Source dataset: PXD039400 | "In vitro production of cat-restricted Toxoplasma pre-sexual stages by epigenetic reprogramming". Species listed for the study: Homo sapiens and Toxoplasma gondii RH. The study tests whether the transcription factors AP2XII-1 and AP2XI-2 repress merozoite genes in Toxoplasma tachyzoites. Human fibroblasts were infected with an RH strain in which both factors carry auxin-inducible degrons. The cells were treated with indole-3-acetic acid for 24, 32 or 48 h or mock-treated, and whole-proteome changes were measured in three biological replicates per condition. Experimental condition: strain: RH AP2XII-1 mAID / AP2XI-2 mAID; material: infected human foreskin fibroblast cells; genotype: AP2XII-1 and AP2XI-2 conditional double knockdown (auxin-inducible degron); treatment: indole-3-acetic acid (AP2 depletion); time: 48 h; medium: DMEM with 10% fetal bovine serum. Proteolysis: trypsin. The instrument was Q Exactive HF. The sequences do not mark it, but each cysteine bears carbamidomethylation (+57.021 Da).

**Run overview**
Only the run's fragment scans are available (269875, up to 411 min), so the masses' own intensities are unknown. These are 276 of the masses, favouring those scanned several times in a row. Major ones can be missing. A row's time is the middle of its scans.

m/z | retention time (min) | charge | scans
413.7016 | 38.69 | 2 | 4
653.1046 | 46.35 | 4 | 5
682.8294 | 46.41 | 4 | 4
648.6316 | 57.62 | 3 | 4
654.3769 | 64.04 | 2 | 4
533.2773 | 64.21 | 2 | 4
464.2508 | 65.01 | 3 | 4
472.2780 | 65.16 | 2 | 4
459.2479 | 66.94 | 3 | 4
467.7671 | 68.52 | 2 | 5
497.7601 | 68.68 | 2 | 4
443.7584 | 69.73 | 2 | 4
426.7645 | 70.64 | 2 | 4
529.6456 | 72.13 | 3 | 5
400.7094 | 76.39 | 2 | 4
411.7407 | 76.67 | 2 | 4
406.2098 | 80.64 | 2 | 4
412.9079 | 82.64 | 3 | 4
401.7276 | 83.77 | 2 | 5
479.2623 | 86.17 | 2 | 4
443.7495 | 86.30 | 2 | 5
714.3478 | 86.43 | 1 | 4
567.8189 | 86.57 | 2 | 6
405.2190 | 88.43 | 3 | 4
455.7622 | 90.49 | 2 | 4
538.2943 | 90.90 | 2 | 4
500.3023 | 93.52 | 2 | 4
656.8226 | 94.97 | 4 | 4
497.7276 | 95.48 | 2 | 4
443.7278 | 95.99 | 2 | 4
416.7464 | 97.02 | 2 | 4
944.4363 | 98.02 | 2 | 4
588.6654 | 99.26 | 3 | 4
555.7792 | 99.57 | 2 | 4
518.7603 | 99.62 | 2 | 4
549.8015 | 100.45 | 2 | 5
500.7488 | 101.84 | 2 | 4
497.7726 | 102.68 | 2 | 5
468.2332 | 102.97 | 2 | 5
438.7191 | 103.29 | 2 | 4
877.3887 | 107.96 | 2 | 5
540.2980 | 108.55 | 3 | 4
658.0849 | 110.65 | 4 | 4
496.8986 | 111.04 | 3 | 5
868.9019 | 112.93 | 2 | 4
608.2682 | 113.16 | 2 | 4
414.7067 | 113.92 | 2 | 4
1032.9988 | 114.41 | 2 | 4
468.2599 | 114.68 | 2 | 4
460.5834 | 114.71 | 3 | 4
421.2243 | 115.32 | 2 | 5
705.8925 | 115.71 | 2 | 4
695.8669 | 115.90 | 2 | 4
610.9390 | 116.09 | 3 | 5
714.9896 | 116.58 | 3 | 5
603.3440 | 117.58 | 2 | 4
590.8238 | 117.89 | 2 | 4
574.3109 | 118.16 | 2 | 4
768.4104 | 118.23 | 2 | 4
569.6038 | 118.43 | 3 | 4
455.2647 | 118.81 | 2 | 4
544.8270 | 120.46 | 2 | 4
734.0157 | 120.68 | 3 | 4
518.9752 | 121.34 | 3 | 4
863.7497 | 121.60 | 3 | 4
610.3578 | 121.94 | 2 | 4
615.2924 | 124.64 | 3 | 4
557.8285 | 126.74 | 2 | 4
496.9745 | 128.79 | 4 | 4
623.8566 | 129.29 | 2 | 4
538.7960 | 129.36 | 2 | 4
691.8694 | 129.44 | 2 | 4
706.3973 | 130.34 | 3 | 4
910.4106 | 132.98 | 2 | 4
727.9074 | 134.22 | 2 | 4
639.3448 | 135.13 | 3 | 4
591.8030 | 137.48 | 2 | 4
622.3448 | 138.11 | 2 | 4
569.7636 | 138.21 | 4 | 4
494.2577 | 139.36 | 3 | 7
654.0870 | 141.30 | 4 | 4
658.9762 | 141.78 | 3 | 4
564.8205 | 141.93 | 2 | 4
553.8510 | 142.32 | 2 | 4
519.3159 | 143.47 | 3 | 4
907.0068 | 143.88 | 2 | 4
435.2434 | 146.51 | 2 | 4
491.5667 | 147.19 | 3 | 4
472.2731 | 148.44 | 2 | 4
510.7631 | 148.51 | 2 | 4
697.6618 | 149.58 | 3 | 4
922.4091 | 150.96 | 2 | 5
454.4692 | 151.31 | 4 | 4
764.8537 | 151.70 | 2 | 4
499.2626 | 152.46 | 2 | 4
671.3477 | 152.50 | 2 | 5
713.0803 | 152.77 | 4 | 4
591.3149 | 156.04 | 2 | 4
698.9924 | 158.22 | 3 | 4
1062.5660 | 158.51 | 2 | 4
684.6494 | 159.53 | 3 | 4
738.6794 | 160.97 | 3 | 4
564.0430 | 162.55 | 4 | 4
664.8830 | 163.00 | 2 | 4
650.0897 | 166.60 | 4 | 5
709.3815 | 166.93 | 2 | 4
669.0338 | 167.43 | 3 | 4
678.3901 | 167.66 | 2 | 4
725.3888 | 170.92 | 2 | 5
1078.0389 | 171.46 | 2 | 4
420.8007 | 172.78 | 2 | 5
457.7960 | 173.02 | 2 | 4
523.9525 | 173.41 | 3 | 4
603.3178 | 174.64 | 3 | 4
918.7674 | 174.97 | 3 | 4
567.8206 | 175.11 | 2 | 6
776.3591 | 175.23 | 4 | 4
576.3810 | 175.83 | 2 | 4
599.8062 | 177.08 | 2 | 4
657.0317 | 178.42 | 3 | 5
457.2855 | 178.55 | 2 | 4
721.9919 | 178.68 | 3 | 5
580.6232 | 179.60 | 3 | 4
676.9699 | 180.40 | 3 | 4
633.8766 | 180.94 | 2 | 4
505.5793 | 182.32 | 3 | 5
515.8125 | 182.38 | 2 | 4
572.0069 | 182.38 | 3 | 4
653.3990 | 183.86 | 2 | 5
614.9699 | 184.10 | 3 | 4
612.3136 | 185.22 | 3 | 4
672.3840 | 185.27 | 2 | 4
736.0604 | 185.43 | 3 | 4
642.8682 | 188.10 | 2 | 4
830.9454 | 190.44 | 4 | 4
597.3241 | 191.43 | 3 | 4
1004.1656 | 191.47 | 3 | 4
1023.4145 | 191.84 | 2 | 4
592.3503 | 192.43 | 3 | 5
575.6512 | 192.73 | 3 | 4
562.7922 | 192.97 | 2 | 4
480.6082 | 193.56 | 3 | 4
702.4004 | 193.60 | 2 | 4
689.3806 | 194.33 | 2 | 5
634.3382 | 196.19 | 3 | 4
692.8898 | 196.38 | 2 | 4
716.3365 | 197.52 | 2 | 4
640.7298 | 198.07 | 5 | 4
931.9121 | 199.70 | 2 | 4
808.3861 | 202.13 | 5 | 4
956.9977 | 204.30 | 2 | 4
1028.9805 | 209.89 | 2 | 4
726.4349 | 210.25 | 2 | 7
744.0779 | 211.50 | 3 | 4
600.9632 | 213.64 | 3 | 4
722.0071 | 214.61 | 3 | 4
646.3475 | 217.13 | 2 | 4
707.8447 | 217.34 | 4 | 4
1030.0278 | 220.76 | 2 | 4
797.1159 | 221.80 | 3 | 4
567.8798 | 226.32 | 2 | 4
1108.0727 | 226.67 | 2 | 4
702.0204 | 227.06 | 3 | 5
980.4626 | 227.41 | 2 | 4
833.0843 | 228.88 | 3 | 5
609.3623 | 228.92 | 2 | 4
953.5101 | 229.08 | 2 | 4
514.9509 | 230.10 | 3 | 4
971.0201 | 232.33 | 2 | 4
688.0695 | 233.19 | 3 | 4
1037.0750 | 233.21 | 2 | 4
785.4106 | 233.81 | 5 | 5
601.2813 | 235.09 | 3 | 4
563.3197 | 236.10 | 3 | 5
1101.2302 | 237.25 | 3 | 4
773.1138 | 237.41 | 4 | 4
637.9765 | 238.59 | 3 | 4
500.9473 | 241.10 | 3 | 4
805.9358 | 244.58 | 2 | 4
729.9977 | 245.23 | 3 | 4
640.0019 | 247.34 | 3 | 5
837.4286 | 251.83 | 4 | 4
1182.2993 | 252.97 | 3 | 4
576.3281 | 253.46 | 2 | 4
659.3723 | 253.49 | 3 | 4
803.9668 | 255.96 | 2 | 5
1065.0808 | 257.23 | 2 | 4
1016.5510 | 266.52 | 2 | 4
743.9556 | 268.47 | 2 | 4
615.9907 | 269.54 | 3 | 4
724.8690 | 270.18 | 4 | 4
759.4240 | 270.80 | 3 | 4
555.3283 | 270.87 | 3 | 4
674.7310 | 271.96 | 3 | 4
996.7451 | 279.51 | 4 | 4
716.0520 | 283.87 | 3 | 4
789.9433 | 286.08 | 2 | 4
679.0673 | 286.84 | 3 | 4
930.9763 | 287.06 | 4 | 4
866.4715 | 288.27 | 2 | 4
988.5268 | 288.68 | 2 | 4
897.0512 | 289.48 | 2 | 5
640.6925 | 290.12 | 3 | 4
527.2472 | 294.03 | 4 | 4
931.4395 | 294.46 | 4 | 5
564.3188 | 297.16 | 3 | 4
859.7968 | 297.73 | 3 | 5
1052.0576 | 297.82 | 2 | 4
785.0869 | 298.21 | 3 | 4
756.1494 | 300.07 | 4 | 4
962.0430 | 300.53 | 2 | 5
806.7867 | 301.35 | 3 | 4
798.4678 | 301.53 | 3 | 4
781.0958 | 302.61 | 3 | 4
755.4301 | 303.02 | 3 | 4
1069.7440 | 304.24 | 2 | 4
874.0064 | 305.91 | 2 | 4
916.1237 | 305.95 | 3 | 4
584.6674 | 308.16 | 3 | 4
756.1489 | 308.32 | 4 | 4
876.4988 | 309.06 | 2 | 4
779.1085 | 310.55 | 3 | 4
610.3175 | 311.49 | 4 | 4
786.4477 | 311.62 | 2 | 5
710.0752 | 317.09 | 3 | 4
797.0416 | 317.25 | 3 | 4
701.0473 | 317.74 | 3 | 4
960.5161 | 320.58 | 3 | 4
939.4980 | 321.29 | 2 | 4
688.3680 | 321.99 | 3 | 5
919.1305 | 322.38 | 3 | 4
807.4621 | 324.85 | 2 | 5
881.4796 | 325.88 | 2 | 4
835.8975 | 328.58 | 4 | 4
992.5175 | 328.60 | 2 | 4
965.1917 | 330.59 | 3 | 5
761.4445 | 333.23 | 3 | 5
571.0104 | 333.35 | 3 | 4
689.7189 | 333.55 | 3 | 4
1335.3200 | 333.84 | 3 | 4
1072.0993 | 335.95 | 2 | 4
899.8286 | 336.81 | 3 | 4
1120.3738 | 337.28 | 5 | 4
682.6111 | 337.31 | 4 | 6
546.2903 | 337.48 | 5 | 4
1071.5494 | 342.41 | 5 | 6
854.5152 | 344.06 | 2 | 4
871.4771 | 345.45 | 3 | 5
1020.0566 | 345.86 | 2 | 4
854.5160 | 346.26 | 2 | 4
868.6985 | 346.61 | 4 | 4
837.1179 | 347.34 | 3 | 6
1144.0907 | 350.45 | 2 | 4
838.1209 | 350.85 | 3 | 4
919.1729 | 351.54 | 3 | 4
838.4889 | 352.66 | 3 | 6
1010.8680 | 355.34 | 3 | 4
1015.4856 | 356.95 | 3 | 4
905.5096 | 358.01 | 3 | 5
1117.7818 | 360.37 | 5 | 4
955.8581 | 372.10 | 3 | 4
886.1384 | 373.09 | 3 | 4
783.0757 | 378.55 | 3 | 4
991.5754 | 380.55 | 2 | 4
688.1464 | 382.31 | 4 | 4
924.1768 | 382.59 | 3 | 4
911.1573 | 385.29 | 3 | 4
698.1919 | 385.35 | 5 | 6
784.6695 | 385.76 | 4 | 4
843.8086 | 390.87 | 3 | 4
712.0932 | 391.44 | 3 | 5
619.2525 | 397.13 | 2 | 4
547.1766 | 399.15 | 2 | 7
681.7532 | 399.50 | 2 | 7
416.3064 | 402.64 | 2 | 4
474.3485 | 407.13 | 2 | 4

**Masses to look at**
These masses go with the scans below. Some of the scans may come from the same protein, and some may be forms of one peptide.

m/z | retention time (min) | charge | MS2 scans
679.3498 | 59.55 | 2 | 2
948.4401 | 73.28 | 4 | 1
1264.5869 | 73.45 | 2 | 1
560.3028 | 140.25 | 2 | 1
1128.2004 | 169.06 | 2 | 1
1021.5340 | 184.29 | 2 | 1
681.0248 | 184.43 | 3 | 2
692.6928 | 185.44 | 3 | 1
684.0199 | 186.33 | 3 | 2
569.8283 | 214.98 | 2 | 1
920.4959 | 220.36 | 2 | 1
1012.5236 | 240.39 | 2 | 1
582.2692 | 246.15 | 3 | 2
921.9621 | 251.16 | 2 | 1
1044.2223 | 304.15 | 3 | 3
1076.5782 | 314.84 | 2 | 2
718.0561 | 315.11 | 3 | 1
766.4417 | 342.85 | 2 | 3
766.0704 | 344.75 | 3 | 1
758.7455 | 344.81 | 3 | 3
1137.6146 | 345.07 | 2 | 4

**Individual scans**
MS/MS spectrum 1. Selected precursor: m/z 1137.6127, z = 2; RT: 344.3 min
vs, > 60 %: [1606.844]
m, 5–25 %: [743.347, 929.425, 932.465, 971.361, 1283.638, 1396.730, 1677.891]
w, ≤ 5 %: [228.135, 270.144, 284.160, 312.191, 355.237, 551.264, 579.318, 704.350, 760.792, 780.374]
Peak annotations: 743.347 y6, 1283.638 y11, 1396.730 y12, 1606.844 y14, 1677.891 y15, 270.144 b3, 579.318 b6-18, 312.191 int(PTI), 355.237 int(LIQ)
Possible peptides:
1. APTIVDAPLIQLLADGYGQYR | good

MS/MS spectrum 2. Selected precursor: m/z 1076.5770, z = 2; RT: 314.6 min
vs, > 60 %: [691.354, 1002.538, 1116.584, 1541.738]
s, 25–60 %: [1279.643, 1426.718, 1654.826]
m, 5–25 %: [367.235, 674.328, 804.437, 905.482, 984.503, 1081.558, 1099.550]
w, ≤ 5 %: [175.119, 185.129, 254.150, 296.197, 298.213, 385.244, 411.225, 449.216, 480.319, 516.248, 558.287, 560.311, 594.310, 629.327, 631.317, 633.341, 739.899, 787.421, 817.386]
Peak annotations: 175.119 y1, 691.354 y5, 804.437 y6, 905.482 y7, 1002.538 y8, 1116.584 y9, 1279.643 y10, 1426.718 y11, 1541.738 y12, 1654.826 y13, 185.129 b2, 298.213 b3, 385.244 b4, 449.216 y3-17, 674.328 y5-17, 1099.550 y9-17, 631.317 y10-18(2+), 367.235 b4-18, 480.319 b5-18
Possible peptides:
1. ALLSILDFYNPTLPQYQR | firm

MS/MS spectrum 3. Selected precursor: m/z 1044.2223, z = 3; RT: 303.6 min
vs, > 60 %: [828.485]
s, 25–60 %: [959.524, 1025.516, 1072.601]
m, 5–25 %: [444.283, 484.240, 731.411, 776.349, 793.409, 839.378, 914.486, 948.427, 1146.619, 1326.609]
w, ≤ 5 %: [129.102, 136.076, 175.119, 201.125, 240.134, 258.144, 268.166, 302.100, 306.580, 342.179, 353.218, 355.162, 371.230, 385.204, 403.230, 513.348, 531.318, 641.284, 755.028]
Peak annotations: no ion series assigned
Possible peptides: unassigned

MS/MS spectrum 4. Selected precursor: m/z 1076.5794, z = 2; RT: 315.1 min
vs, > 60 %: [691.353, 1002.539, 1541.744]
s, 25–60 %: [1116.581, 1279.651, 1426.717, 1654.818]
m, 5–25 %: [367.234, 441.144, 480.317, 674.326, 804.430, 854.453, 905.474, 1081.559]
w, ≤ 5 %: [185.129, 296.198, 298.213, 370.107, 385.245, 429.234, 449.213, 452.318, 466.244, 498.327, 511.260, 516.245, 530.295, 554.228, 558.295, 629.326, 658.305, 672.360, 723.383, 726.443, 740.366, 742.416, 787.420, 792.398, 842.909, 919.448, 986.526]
The same precursor as scan 2. The peaks in common include that scan's y6, y7, y8, y9, y10, y11, y12 and y13.
Peak annotations: 466.244 y3, 691.353 y5, 804.430 y6, 905.474 y7, 1002.539 y8, 1116.581 y9, 1279.651 y10, 1426.717 y11, 1541.744 y12, 1654.818 y13, 185.129 b2, 298.213 b3, 385.245 b4, 498.327 b5, 726.443 b7, 449.213 y3-17, 674.326 y5-17, 787.420 y6-17, 919.448 y15-17(2+), 367.234 b4-18, 480.317 b5-18, 429.234 int(SILD)
Possible peptides:
1. ALLSILDFYNPTLPQYQR | firm

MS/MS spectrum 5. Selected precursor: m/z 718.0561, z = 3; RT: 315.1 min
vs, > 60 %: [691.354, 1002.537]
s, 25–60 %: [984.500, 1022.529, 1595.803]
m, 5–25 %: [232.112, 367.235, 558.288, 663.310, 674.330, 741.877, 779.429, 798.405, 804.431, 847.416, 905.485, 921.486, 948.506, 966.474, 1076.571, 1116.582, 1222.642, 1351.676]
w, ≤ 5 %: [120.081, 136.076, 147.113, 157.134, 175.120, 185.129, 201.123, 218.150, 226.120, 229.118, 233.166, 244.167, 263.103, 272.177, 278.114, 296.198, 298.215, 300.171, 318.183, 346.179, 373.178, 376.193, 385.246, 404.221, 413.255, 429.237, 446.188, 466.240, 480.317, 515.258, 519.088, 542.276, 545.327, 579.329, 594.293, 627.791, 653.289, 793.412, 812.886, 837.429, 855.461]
Same neutral mass as scan 4, at another charge and at about the same time. Shared peaks include that scan's b3, b4, y3, y5, y6, y7, y8 and y9.
Peak annotations: 175.120 y1, 466.240 y3, 594.293 y4, 691.354 y5, 346.179 y5(2+), 804.431 y6, 905.485 y7, 1002.537 y8, 1116.582 y9, 185.129 b2, 298.215 b3, 385.246 b4, 674.330 y5-17, 367.235 b4-18, 480.317 b5-18, 157.134 a2, 1076.571 p(2+), 201.123 int(LS), 226.120 int(PQ), 229.118 int(LD), 263.103 int(DF), 278.114 int(YN), 429.237 int(SILD), 120.081 immonium F, 136.076 immonium Y
Possible peptides:
1. ALLSILDFYNPTLPQYQR | firm

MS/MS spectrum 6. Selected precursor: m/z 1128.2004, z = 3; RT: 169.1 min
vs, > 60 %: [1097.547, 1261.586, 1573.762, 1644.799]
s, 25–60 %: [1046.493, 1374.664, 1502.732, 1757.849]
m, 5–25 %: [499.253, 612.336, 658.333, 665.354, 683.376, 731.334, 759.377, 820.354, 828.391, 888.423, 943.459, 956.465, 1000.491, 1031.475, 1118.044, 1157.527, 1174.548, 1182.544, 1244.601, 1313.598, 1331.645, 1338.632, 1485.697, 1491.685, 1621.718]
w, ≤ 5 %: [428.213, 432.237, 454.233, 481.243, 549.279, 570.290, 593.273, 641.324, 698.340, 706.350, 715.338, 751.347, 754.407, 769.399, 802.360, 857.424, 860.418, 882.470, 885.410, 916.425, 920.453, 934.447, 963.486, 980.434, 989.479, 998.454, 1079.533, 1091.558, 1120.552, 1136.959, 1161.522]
Peak annotations: 769.399 y7, 943.459 y9, 1000.491 y10, 1097.547 y11, 549.279 y11(2+), 1244.601 y12, 1331.645 y13, 1491.685 y14, 731.334 b8, 1031.475 b12, 1621.718 b18, 665.354 y6-17, 1079.533 y11-18
Possible peptides:
1. TSGSPPGFSGGVESTTTAPAVCSFPGSSSSTFSIK picked at isotope +3 | good

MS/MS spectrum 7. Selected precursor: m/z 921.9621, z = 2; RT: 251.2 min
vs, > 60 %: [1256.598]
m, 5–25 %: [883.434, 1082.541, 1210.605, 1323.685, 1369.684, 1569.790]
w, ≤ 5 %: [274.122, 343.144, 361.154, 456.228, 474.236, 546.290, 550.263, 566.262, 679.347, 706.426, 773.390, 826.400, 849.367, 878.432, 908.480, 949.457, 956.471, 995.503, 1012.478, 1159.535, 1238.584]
Peak annotations: 550.263 y4, 826.400 y6, 883.434 y7, 1012.478 y8, 1159.535 y9, 1256.598 y10, 1369.684 y11, 1569.790 y13, 274.122 b2, 361.154 b3, 474.236 b4, 1238.584 y10-18, 343.144 b3-18, 456.228 b4-18
Possible peptides:
1. LCSIIPFEGYLPYDR | firm

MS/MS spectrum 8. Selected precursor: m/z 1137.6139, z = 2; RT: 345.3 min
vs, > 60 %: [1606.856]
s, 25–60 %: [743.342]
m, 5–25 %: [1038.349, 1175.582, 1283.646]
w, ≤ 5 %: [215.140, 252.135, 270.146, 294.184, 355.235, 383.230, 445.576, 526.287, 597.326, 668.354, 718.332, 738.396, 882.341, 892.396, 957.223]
The same precursor as scan 1. Shared peaks include scan 1's b3, y6, y11 and y14.
Peak annotations: 743.342 y6, 1283.646 y11, 1606.856 y14, 270.146 b3, 383.230 b4, 597.326 b6, 668.354 b7, 252.135 b3-18, 355.235 a4, 215.140 int(TI), 526.287 int(PTIVD)
Possible peptides:
1. APTIVDAPLIQLLADGYGQYR | good

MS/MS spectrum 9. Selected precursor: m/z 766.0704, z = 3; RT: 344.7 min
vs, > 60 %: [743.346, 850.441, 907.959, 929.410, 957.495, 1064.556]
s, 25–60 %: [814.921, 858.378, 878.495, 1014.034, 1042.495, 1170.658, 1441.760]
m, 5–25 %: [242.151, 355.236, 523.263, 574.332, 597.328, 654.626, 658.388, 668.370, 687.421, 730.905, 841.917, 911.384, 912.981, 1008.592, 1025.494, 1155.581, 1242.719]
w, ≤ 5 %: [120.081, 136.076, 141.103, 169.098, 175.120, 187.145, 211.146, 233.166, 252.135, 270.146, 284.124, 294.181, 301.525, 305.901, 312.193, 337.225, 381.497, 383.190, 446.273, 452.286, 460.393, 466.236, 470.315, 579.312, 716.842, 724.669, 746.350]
Peak annotations: no ion series assigned
Possible peptides: not identified

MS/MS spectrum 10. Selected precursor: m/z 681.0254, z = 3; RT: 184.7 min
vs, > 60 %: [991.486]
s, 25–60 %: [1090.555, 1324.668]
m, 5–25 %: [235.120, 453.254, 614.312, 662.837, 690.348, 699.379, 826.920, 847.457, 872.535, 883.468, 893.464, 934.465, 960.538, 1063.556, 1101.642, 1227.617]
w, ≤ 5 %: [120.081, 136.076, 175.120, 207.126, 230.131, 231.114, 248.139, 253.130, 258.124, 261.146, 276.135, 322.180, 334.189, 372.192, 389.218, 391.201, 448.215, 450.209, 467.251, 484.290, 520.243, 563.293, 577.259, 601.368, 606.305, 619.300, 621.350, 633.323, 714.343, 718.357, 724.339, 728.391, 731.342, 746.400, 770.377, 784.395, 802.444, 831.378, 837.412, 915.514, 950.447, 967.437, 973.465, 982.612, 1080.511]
Peak annotations: 175.120 y1, 448.215 y4, 577.259 y5, 690.348 y6, 837.412 y7, 934.465 y8, 991.486 y9, 1090.555 y10, 1227.617 y11, 614.312 y11(2+), 1324.668 y12, 662.837 y12(2+), 770.377 y14(2+), 826.920 y15(2+), 883.468 y16(2+), 276.135 b2, 389.218 b3, 718.357 y13-17(2+), 258.124 b2-18, 372.192 b3-17, 484.290 b4-18, 699.379 b6-18, 467.251 b8-18(2+), 248.139 a2, 207.126 int(PH-28), 235.120 int(PH), 334.189 int(PHV), 450.209 int(SQPH), 120.081 immonium F
Possible peptides:
1. QFLLSQPHVGPFLEASDR | firm

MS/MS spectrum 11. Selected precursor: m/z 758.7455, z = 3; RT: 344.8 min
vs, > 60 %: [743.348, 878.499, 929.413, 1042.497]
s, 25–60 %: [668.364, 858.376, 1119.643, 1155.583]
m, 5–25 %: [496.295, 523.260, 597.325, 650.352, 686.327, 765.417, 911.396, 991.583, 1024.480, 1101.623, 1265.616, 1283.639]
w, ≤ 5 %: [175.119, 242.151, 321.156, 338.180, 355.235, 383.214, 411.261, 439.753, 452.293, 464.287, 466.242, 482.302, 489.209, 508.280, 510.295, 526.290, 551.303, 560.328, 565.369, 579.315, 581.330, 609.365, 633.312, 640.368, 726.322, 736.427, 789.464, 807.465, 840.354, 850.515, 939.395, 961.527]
Same neutral mass as scan 8, at another charge. The peaks in common include scan 8's b6, b7, y6 and y11.
Peak annotations: 175.119 y1, 338.180 y2, 466.242 y3, 523.260 y4, 686.327 y5, 743.348 y6, 858.376 y7, 929.413 y8, 1042.497 y9, 1155.583 y10, 1283.639 y11, 482.302 b5, 597.325 b6, 668.364 b7, 765.417 b8, 878.499 b9, 991.583 b10, 1119.643 b11, 321.156 y2-17, 726.322 y6-17, 911.396 y8-18, 1024.480 y9-18, 633.312 y11-18(2+), 464.287 b5-18, 579.315 b6-18, 650.352 b7-18, 1101.623 b11-18, 242.151 a3, 640.368 a7, 355.235 int(LIQ), 411.261 int(PTIV), 526.290 int(PTIVD), 565.369 int(PLIQL)
Possible peptides:
1. APTIVDAPLIQLLADGYGQYR | firm

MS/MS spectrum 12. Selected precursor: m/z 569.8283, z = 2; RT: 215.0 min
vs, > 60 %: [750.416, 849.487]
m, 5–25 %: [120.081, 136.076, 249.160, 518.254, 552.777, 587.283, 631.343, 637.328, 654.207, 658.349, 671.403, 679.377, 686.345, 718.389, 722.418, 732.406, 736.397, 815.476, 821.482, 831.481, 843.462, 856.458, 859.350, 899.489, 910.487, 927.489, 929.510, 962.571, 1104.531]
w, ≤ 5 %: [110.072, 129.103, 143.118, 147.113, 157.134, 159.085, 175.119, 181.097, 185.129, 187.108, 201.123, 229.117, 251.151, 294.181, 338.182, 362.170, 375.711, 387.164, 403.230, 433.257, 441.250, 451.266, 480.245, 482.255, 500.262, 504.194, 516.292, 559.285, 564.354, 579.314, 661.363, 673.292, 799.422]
Peak annotations: 251.151 b2, 338.182 b3, 451.266 b4, 564.354 b5, 679.377 b6, 750.416 b7, 375.711 b7(2+), 849.487 b8, 962.571 b9, 433.257 b4-18, 661.363 b6-18, 732.406 b7-18, 831.481 b8-18, 722.418 a7, 157.134 int(LA-28), 185.129 int(LA), 201.123 int(SL), 229.117 int(LD), 110.072 immonium H
Possible peptides:
1. LHSLLDAVLAS | firm

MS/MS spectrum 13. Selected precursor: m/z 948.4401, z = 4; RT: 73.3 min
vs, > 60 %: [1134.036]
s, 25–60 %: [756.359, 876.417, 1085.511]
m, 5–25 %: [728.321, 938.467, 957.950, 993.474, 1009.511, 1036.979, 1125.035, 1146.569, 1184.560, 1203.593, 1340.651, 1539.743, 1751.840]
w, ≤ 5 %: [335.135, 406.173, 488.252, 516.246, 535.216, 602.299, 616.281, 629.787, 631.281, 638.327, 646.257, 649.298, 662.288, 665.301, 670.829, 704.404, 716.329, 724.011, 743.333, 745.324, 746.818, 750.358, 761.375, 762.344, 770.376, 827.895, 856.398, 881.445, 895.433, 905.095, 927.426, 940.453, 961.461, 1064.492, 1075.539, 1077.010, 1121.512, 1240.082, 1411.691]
Peak annotations: 638.327 y6, 881.445 y9, 938.467 y10, 1009.511 y11, 1146.569 y12, 1203.593 y13, 602.299 y13(2+), 1340.651 y14, 670.829 y14(2+), 1411.691 y15, 1539.743 y16, 770.376 y16(2+), 827.895 y17(2+), 1751.840 y18, 876.417 y18(2+), 957.950 y19(2+), 993.474 y20(2+), 1036.979 y21(2+), 1085.511 y22(2+), 724.011 y22(3+), 1134.036 y23(2+), 756.359 y23(3+), 1184.560 y24(2+), 335.135 b3, 406.173 b4, 535.216 b5, 762.344 b7, 761.375 y16-18(2+), 1125.035 y23-18(2+), 1240.082 y25-17(2+), 745.324 b7-17, 516.246 int(PPSAY)
Possible peptides:
1. GNYAEQVNSGFQQTPPSAYPDQAHGHAGSGVTAAYGR | firm

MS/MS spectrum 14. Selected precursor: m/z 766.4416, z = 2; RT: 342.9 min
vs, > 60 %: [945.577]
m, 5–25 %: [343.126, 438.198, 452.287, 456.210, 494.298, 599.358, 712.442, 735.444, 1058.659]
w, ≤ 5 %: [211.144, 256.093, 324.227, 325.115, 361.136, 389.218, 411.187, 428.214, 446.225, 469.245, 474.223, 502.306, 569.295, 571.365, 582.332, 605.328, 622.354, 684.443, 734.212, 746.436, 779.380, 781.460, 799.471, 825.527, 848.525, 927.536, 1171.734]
Peak annotations: 494.298 y4, 622.354 y5, 735.444 y6, 848.525 y7, 945.577 y8, 1058.659 y9, 1171.734 y10, 361.136 b4, 474.223 b5, 605.328 y5-17, 256.093 b3-18, 343.126 b4-18, 456.210 b5-18, 569.295 b6-18, 446.225 a5, 211.144 int(IP), 324.227 int(LIP), 389.218 int(LQF), 452.287 int(PLLQ), 502.306 int(LLQF), 599.358 int(PLLQF), 712.442 int(PLLQFI)
Possible peptides:
1. DSASLIPLLQFISK | firm

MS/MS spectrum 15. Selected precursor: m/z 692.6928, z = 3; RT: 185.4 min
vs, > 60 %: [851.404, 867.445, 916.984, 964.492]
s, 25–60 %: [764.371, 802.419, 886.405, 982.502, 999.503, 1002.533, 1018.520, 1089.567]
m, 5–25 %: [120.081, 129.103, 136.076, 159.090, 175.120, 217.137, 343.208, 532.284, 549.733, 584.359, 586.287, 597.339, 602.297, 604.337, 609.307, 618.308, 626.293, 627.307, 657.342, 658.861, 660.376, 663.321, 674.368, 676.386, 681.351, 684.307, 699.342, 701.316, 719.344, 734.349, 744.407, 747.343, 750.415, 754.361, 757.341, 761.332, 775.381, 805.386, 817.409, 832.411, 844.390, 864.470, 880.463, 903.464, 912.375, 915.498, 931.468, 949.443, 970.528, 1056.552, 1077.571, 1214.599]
Peak annotations: 175.120 y1, 604.337 y6, 764.371 y7, 851.404 y8, 964.492 y9, 1077.571 y10, 886.405 b9, 999.503 b10, 747.343 y7-17, 750.415 y15-18(2+)
Possible peptides:
1. IADCVAGAQLLLSCSGSVVR | good

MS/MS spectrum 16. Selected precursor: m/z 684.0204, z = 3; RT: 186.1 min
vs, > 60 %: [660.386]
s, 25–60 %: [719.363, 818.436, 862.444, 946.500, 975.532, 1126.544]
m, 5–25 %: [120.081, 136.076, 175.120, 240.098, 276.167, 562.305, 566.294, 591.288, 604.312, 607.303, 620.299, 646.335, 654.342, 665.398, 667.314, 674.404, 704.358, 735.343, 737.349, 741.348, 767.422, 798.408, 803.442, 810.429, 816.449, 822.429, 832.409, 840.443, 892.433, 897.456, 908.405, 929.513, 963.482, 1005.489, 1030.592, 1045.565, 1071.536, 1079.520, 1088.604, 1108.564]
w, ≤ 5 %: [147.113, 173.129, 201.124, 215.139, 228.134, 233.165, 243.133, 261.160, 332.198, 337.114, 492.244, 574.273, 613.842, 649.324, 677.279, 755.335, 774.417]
Peak annotations: 175.120 y1, 276.167 y2, 492.244 y4, 620.299 y5, 719.363 y6, 818.436 y7, 946.500 y8, 1045.565 y9, 261.160 b2, 332.198 b3, 1005.489 b10, 233.165 a2, 120.081 immonium F
Possible peptides:
1. LFAVSDDSGLVQVVQTDTR | firm

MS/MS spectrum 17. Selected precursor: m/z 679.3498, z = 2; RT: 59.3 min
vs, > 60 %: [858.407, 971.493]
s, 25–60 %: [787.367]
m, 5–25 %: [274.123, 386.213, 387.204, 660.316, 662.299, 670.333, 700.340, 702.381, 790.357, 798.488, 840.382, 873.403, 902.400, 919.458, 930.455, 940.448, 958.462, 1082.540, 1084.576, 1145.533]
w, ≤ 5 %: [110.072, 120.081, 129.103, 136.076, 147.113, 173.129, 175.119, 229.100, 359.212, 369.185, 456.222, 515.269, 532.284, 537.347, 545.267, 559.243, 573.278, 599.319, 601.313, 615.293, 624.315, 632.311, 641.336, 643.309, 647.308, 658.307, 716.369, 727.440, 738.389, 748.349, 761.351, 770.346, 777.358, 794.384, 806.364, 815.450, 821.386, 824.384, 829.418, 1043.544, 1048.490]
Peak annotations: 175.119 y1, 386.213 y4, 643.309 y6, 700.340 y7, 787.367 y8, 858.407 y9, 971.493 y10, 1084.576 y11, 274.123 b3, 387.204 b4, 369.185 y4-17, 770.346 y8-17, 359.212 a4, 670.333 p-18(2+)
Possible peptides:
1. AAMLIASGQEPGGR | firm

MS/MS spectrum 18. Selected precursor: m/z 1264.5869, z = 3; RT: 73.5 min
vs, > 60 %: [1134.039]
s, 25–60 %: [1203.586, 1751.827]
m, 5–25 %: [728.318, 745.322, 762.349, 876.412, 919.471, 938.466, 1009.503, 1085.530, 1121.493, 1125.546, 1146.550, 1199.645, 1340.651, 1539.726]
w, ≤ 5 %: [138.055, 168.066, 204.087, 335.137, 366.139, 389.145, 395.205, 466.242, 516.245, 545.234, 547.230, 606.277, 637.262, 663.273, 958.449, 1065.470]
Peak annotations: 395.205 y3, 466.242 y4, 938.466 y10, 1009.503 y11, 1146.550 y12, 1203.586 y13, 1340.651 y14, 1539.726 y16, 1751.827 y18, 876.412 y18(2+), 1134.039 y23(2+), 335.137 b3, 663.273 b6, 762.349 b7, 389.145 b4-17, 745.322 b7-17, 516.245 int(PPSAY)
Possible peptides:
1. GNYAEQVNSGFQQTPPSAYPDQAHGHAGSGVTAAYGR picked at isotope +1 | good

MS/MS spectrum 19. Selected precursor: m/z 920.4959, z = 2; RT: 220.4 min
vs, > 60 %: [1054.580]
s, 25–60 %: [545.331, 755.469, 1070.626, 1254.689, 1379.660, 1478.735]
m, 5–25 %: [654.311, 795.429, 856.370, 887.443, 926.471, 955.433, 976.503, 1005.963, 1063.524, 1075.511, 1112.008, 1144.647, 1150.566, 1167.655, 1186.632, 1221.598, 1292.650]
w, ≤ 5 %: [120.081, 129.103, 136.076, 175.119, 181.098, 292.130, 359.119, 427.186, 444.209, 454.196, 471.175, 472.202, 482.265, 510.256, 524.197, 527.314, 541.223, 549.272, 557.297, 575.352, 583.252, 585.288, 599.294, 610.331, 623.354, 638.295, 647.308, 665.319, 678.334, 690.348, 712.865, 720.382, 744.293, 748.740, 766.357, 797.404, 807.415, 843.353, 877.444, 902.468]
Peak annotations: 545.331 y5, 755.469 y7, 1054.580 y10, 1167.655 y11, 1254.689 y12, 359.119 b4, 472.202 b5, 585.288 b6, 129.103 y1-18, 527.314 y5-18, 454.196 b5-18, 654.311 b7-18, 444.209 a5, 510.256 int(PSDPL)
Possible peptides:
1. GEGDLLSLPSDPLPLSTK picked at isotope +1 | good

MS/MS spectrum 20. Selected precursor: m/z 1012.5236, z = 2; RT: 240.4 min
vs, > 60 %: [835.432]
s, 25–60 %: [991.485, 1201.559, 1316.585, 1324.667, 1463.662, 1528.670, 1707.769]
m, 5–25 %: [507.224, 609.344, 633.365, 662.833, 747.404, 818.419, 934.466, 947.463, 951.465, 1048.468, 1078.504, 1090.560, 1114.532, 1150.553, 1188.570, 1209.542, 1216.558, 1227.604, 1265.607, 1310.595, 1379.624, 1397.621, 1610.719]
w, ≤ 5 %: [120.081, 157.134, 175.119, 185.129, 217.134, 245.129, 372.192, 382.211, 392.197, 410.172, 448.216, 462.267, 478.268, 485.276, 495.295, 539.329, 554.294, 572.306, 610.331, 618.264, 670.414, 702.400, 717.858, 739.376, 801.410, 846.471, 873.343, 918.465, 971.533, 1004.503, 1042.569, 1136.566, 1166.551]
Against scan 10, this peptide measures about 17.02 Da lighter. Shared peaks include that scan's y1, y4, y9, y11, y12 and y12(2+). Shifted by that mass: that scan's b3 to 372.192.
Peak annotations: 175.119 y1, 448.216 y4, 991.485 y9, 1227.604 y11, 1324.667 y12, 662.833 y12(2+), 372.192 b3, 485.276 b4, 572.306 b5, 934.466 b8, 1090.560 b10, 717.858 y13-18(2+), 818.419 y15-17(2+), 554.294 b5-18, 120.081 immonium F
Possible peptides:
1. [-17.0265]-QFLLSQPHVGPFLEASDR | firm

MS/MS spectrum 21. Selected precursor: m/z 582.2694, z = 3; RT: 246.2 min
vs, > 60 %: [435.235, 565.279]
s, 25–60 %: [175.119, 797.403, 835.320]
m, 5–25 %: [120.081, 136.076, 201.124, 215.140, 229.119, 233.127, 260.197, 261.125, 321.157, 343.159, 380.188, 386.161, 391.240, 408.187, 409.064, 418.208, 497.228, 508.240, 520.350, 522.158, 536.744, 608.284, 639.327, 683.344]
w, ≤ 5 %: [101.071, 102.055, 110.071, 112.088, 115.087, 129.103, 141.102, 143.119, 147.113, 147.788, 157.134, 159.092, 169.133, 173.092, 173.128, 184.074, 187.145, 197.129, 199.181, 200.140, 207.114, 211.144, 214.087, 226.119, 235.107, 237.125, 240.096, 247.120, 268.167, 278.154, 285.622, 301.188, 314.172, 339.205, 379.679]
Peak annotations: no ion series assigned
Possible peptides: unidentified

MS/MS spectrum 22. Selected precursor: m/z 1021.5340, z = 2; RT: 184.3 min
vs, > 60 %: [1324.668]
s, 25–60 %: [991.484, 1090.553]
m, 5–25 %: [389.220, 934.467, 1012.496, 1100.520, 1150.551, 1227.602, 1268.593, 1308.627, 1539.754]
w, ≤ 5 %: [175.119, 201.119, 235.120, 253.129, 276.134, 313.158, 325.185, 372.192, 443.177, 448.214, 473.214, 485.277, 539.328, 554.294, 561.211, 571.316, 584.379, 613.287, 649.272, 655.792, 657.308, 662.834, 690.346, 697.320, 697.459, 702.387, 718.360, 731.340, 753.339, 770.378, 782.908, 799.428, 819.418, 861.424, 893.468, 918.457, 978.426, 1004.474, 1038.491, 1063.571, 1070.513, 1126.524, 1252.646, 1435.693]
Peak annotations: 175.119 y1, 448.214 y4, 690.346 y6, 934.467 y8, 991.484 y9, 1090.553 y10, 1227.602 y11, 1324.668 y12, 662.834 y12(2+), 1539.754 y14, 770.378 y14(2+), 276.134 b2, 389.220 b3, 554.294 b10(2+), 1435.693 y13-17, 718.360 y13-17(2+), 372.192 b3-17, 485.277 b4-17, 571.316 b5-18, 1012.496 p-17(2+), 235.120 int(PH)
Possible peptides:
1. QFLLSQPHVGPFLEASDR picked at isotope +1 | firm

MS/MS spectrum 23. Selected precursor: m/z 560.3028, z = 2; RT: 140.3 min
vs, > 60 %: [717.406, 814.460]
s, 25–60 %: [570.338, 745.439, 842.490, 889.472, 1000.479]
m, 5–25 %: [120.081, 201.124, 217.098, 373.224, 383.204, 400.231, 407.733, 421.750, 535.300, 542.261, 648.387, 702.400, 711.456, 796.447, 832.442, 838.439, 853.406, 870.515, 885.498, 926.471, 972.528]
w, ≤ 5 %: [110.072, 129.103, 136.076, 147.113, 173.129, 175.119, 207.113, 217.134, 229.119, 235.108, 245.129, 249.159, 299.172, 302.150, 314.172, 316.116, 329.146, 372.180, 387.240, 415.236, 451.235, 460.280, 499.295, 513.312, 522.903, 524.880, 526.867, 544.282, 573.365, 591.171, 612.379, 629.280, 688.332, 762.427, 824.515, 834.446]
Peak annotations: 175.119 y1, 400.231 y4, 513.312 y5, 570.338 y6, 717.406 y7, 814.460 y8, 407.733 y8(2+), 885.498 y9, 972.528 y10, 235.108 b2, 383.204 y4-17, 217.098 b2-18, 207.113 a2, 217.134 int(PF-28), 245.129 int(PF), 302.150 int(PFG), 415.236 int(PFGL), 120.081 immonium F
Possible peptides:
1. FSAPFGLPGAR | firm

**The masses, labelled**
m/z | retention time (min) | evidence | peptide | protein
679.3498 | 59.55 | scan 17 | AAMLIASGQEPGGR | WD domain, G-beta repeat-containing protein (B6KGJ8)
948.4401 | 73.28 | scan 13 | GNYAEQVNSGFQQTPPSAYPDQAHGHAGSGVTAAYGR | ER lumen protein retaining receptor,related (V4ZEM6)
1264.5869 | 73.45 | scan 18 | GNYAEQVNSGFQQTPPSAYPDQAHGHAGSGVTAAYGR picked at isotope +1 | ER lumen protein retaining receptor,related (V4ZEM6)
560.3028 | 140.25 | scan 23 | FSAPFGLPGAR | WD domain, G-beta repeat-containing protein (B6KGJ8)
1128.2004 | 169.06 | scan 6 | TSGSPPGFSGGVESTTTAPAVCSFPGSSSSTFSIK picked at isotope +3 | ER lumen protein retaining receptor,related (V4ZEM6)
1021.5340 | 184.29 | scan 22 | QFLLSQPHVGPFLEASDR picked at isotope +1 | Elongation of fatty acids protein (B9QJA7)
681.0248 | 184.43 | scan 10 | QFLLSQPHVGPFLEASDR | Elongation of fatty acids protein (B9QJA7)
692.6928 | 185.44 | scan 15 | IADCVAGAQLLLSCSGSVVR | WD domain, G-beta repeat-containing protein (B6KGJ8)
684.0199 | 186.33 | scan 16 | LFAVSDDSGLVQVVQTDTR | WD domain, G-beta repeat-containing protein (B6KGJ8)
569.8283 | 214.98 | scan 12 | LHSLLDAVLAS | WD domain, G-beta repeat-containing protein (B6KGJ8)
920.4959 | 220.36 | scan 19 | GEGDLLSLPSDPLPLSTK picked at isotope +1 | WD domain, G-beta repeat-containing protein (B6KGJ8)
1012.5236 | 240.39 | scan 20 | [-17.0265]-QFLLSQPHVGPFLEASDR | Elongation of fatty acids protein (B9QJA7)
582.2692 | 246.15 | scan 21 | unknown | -
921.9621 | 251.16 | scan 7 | LCSIIPFEGYLPYDR | ER lumen protein retaining receptor,related (V4ZEM6)
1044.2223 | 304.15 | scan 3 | unknown | -
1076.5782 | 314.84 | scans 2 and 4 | ALLSILDFYNPTLPQYQR | Elongation of fatty acids protein (B9QJA7)
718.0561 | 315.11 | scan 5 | ALLSILDFYNPTLPQYQR | Elongation of fatty acids protein (B9QJA7)
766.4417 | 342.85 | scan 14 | DSASLIPLLQFISK | WD domain, G-beta repeat-containing protein (B6KGJ8)
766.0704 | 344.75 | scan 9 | unknown | -
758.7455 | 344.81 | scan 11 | APTIVDAPLIQLLADGYGQYR | Elongation of fatty acids protein (B9QJA7)
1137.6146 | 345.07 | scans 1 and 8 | APTIVDAPLIQLLADGYGQYR | Elongation of fatty acids protein (B9QJA7)

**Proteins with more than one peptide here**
- Scans 1, 2, 4, 5, 8, 10, 11, 20 and 22: 3 peptides of Elongation of fatty acids protein (BN1205_102470, B9QJA7, Toxoplasma gondii). These scans cover residues 2-58 of its 350 residues.
- Scans 6, 7, 13 and 18: 3 peptides of ER lumen protein retaining receptor,related (BN1205_064965, V4ZEM6, Toxoplasma gondii). These scans cover residues 28-99 and 191-205 of its 378 residues.
- Scans 12, 14, 15, 16, 17, 19 and 23: 7 peptides of WD domain, G-beta repeat-containing protein (BN1205_092000, B6KGJ8, Toxoplasma gondii). These scans cover residues 33-43, 104-117, 171-189, 311-330, 491-508, 599-612 and 673-683 of its 683 residues.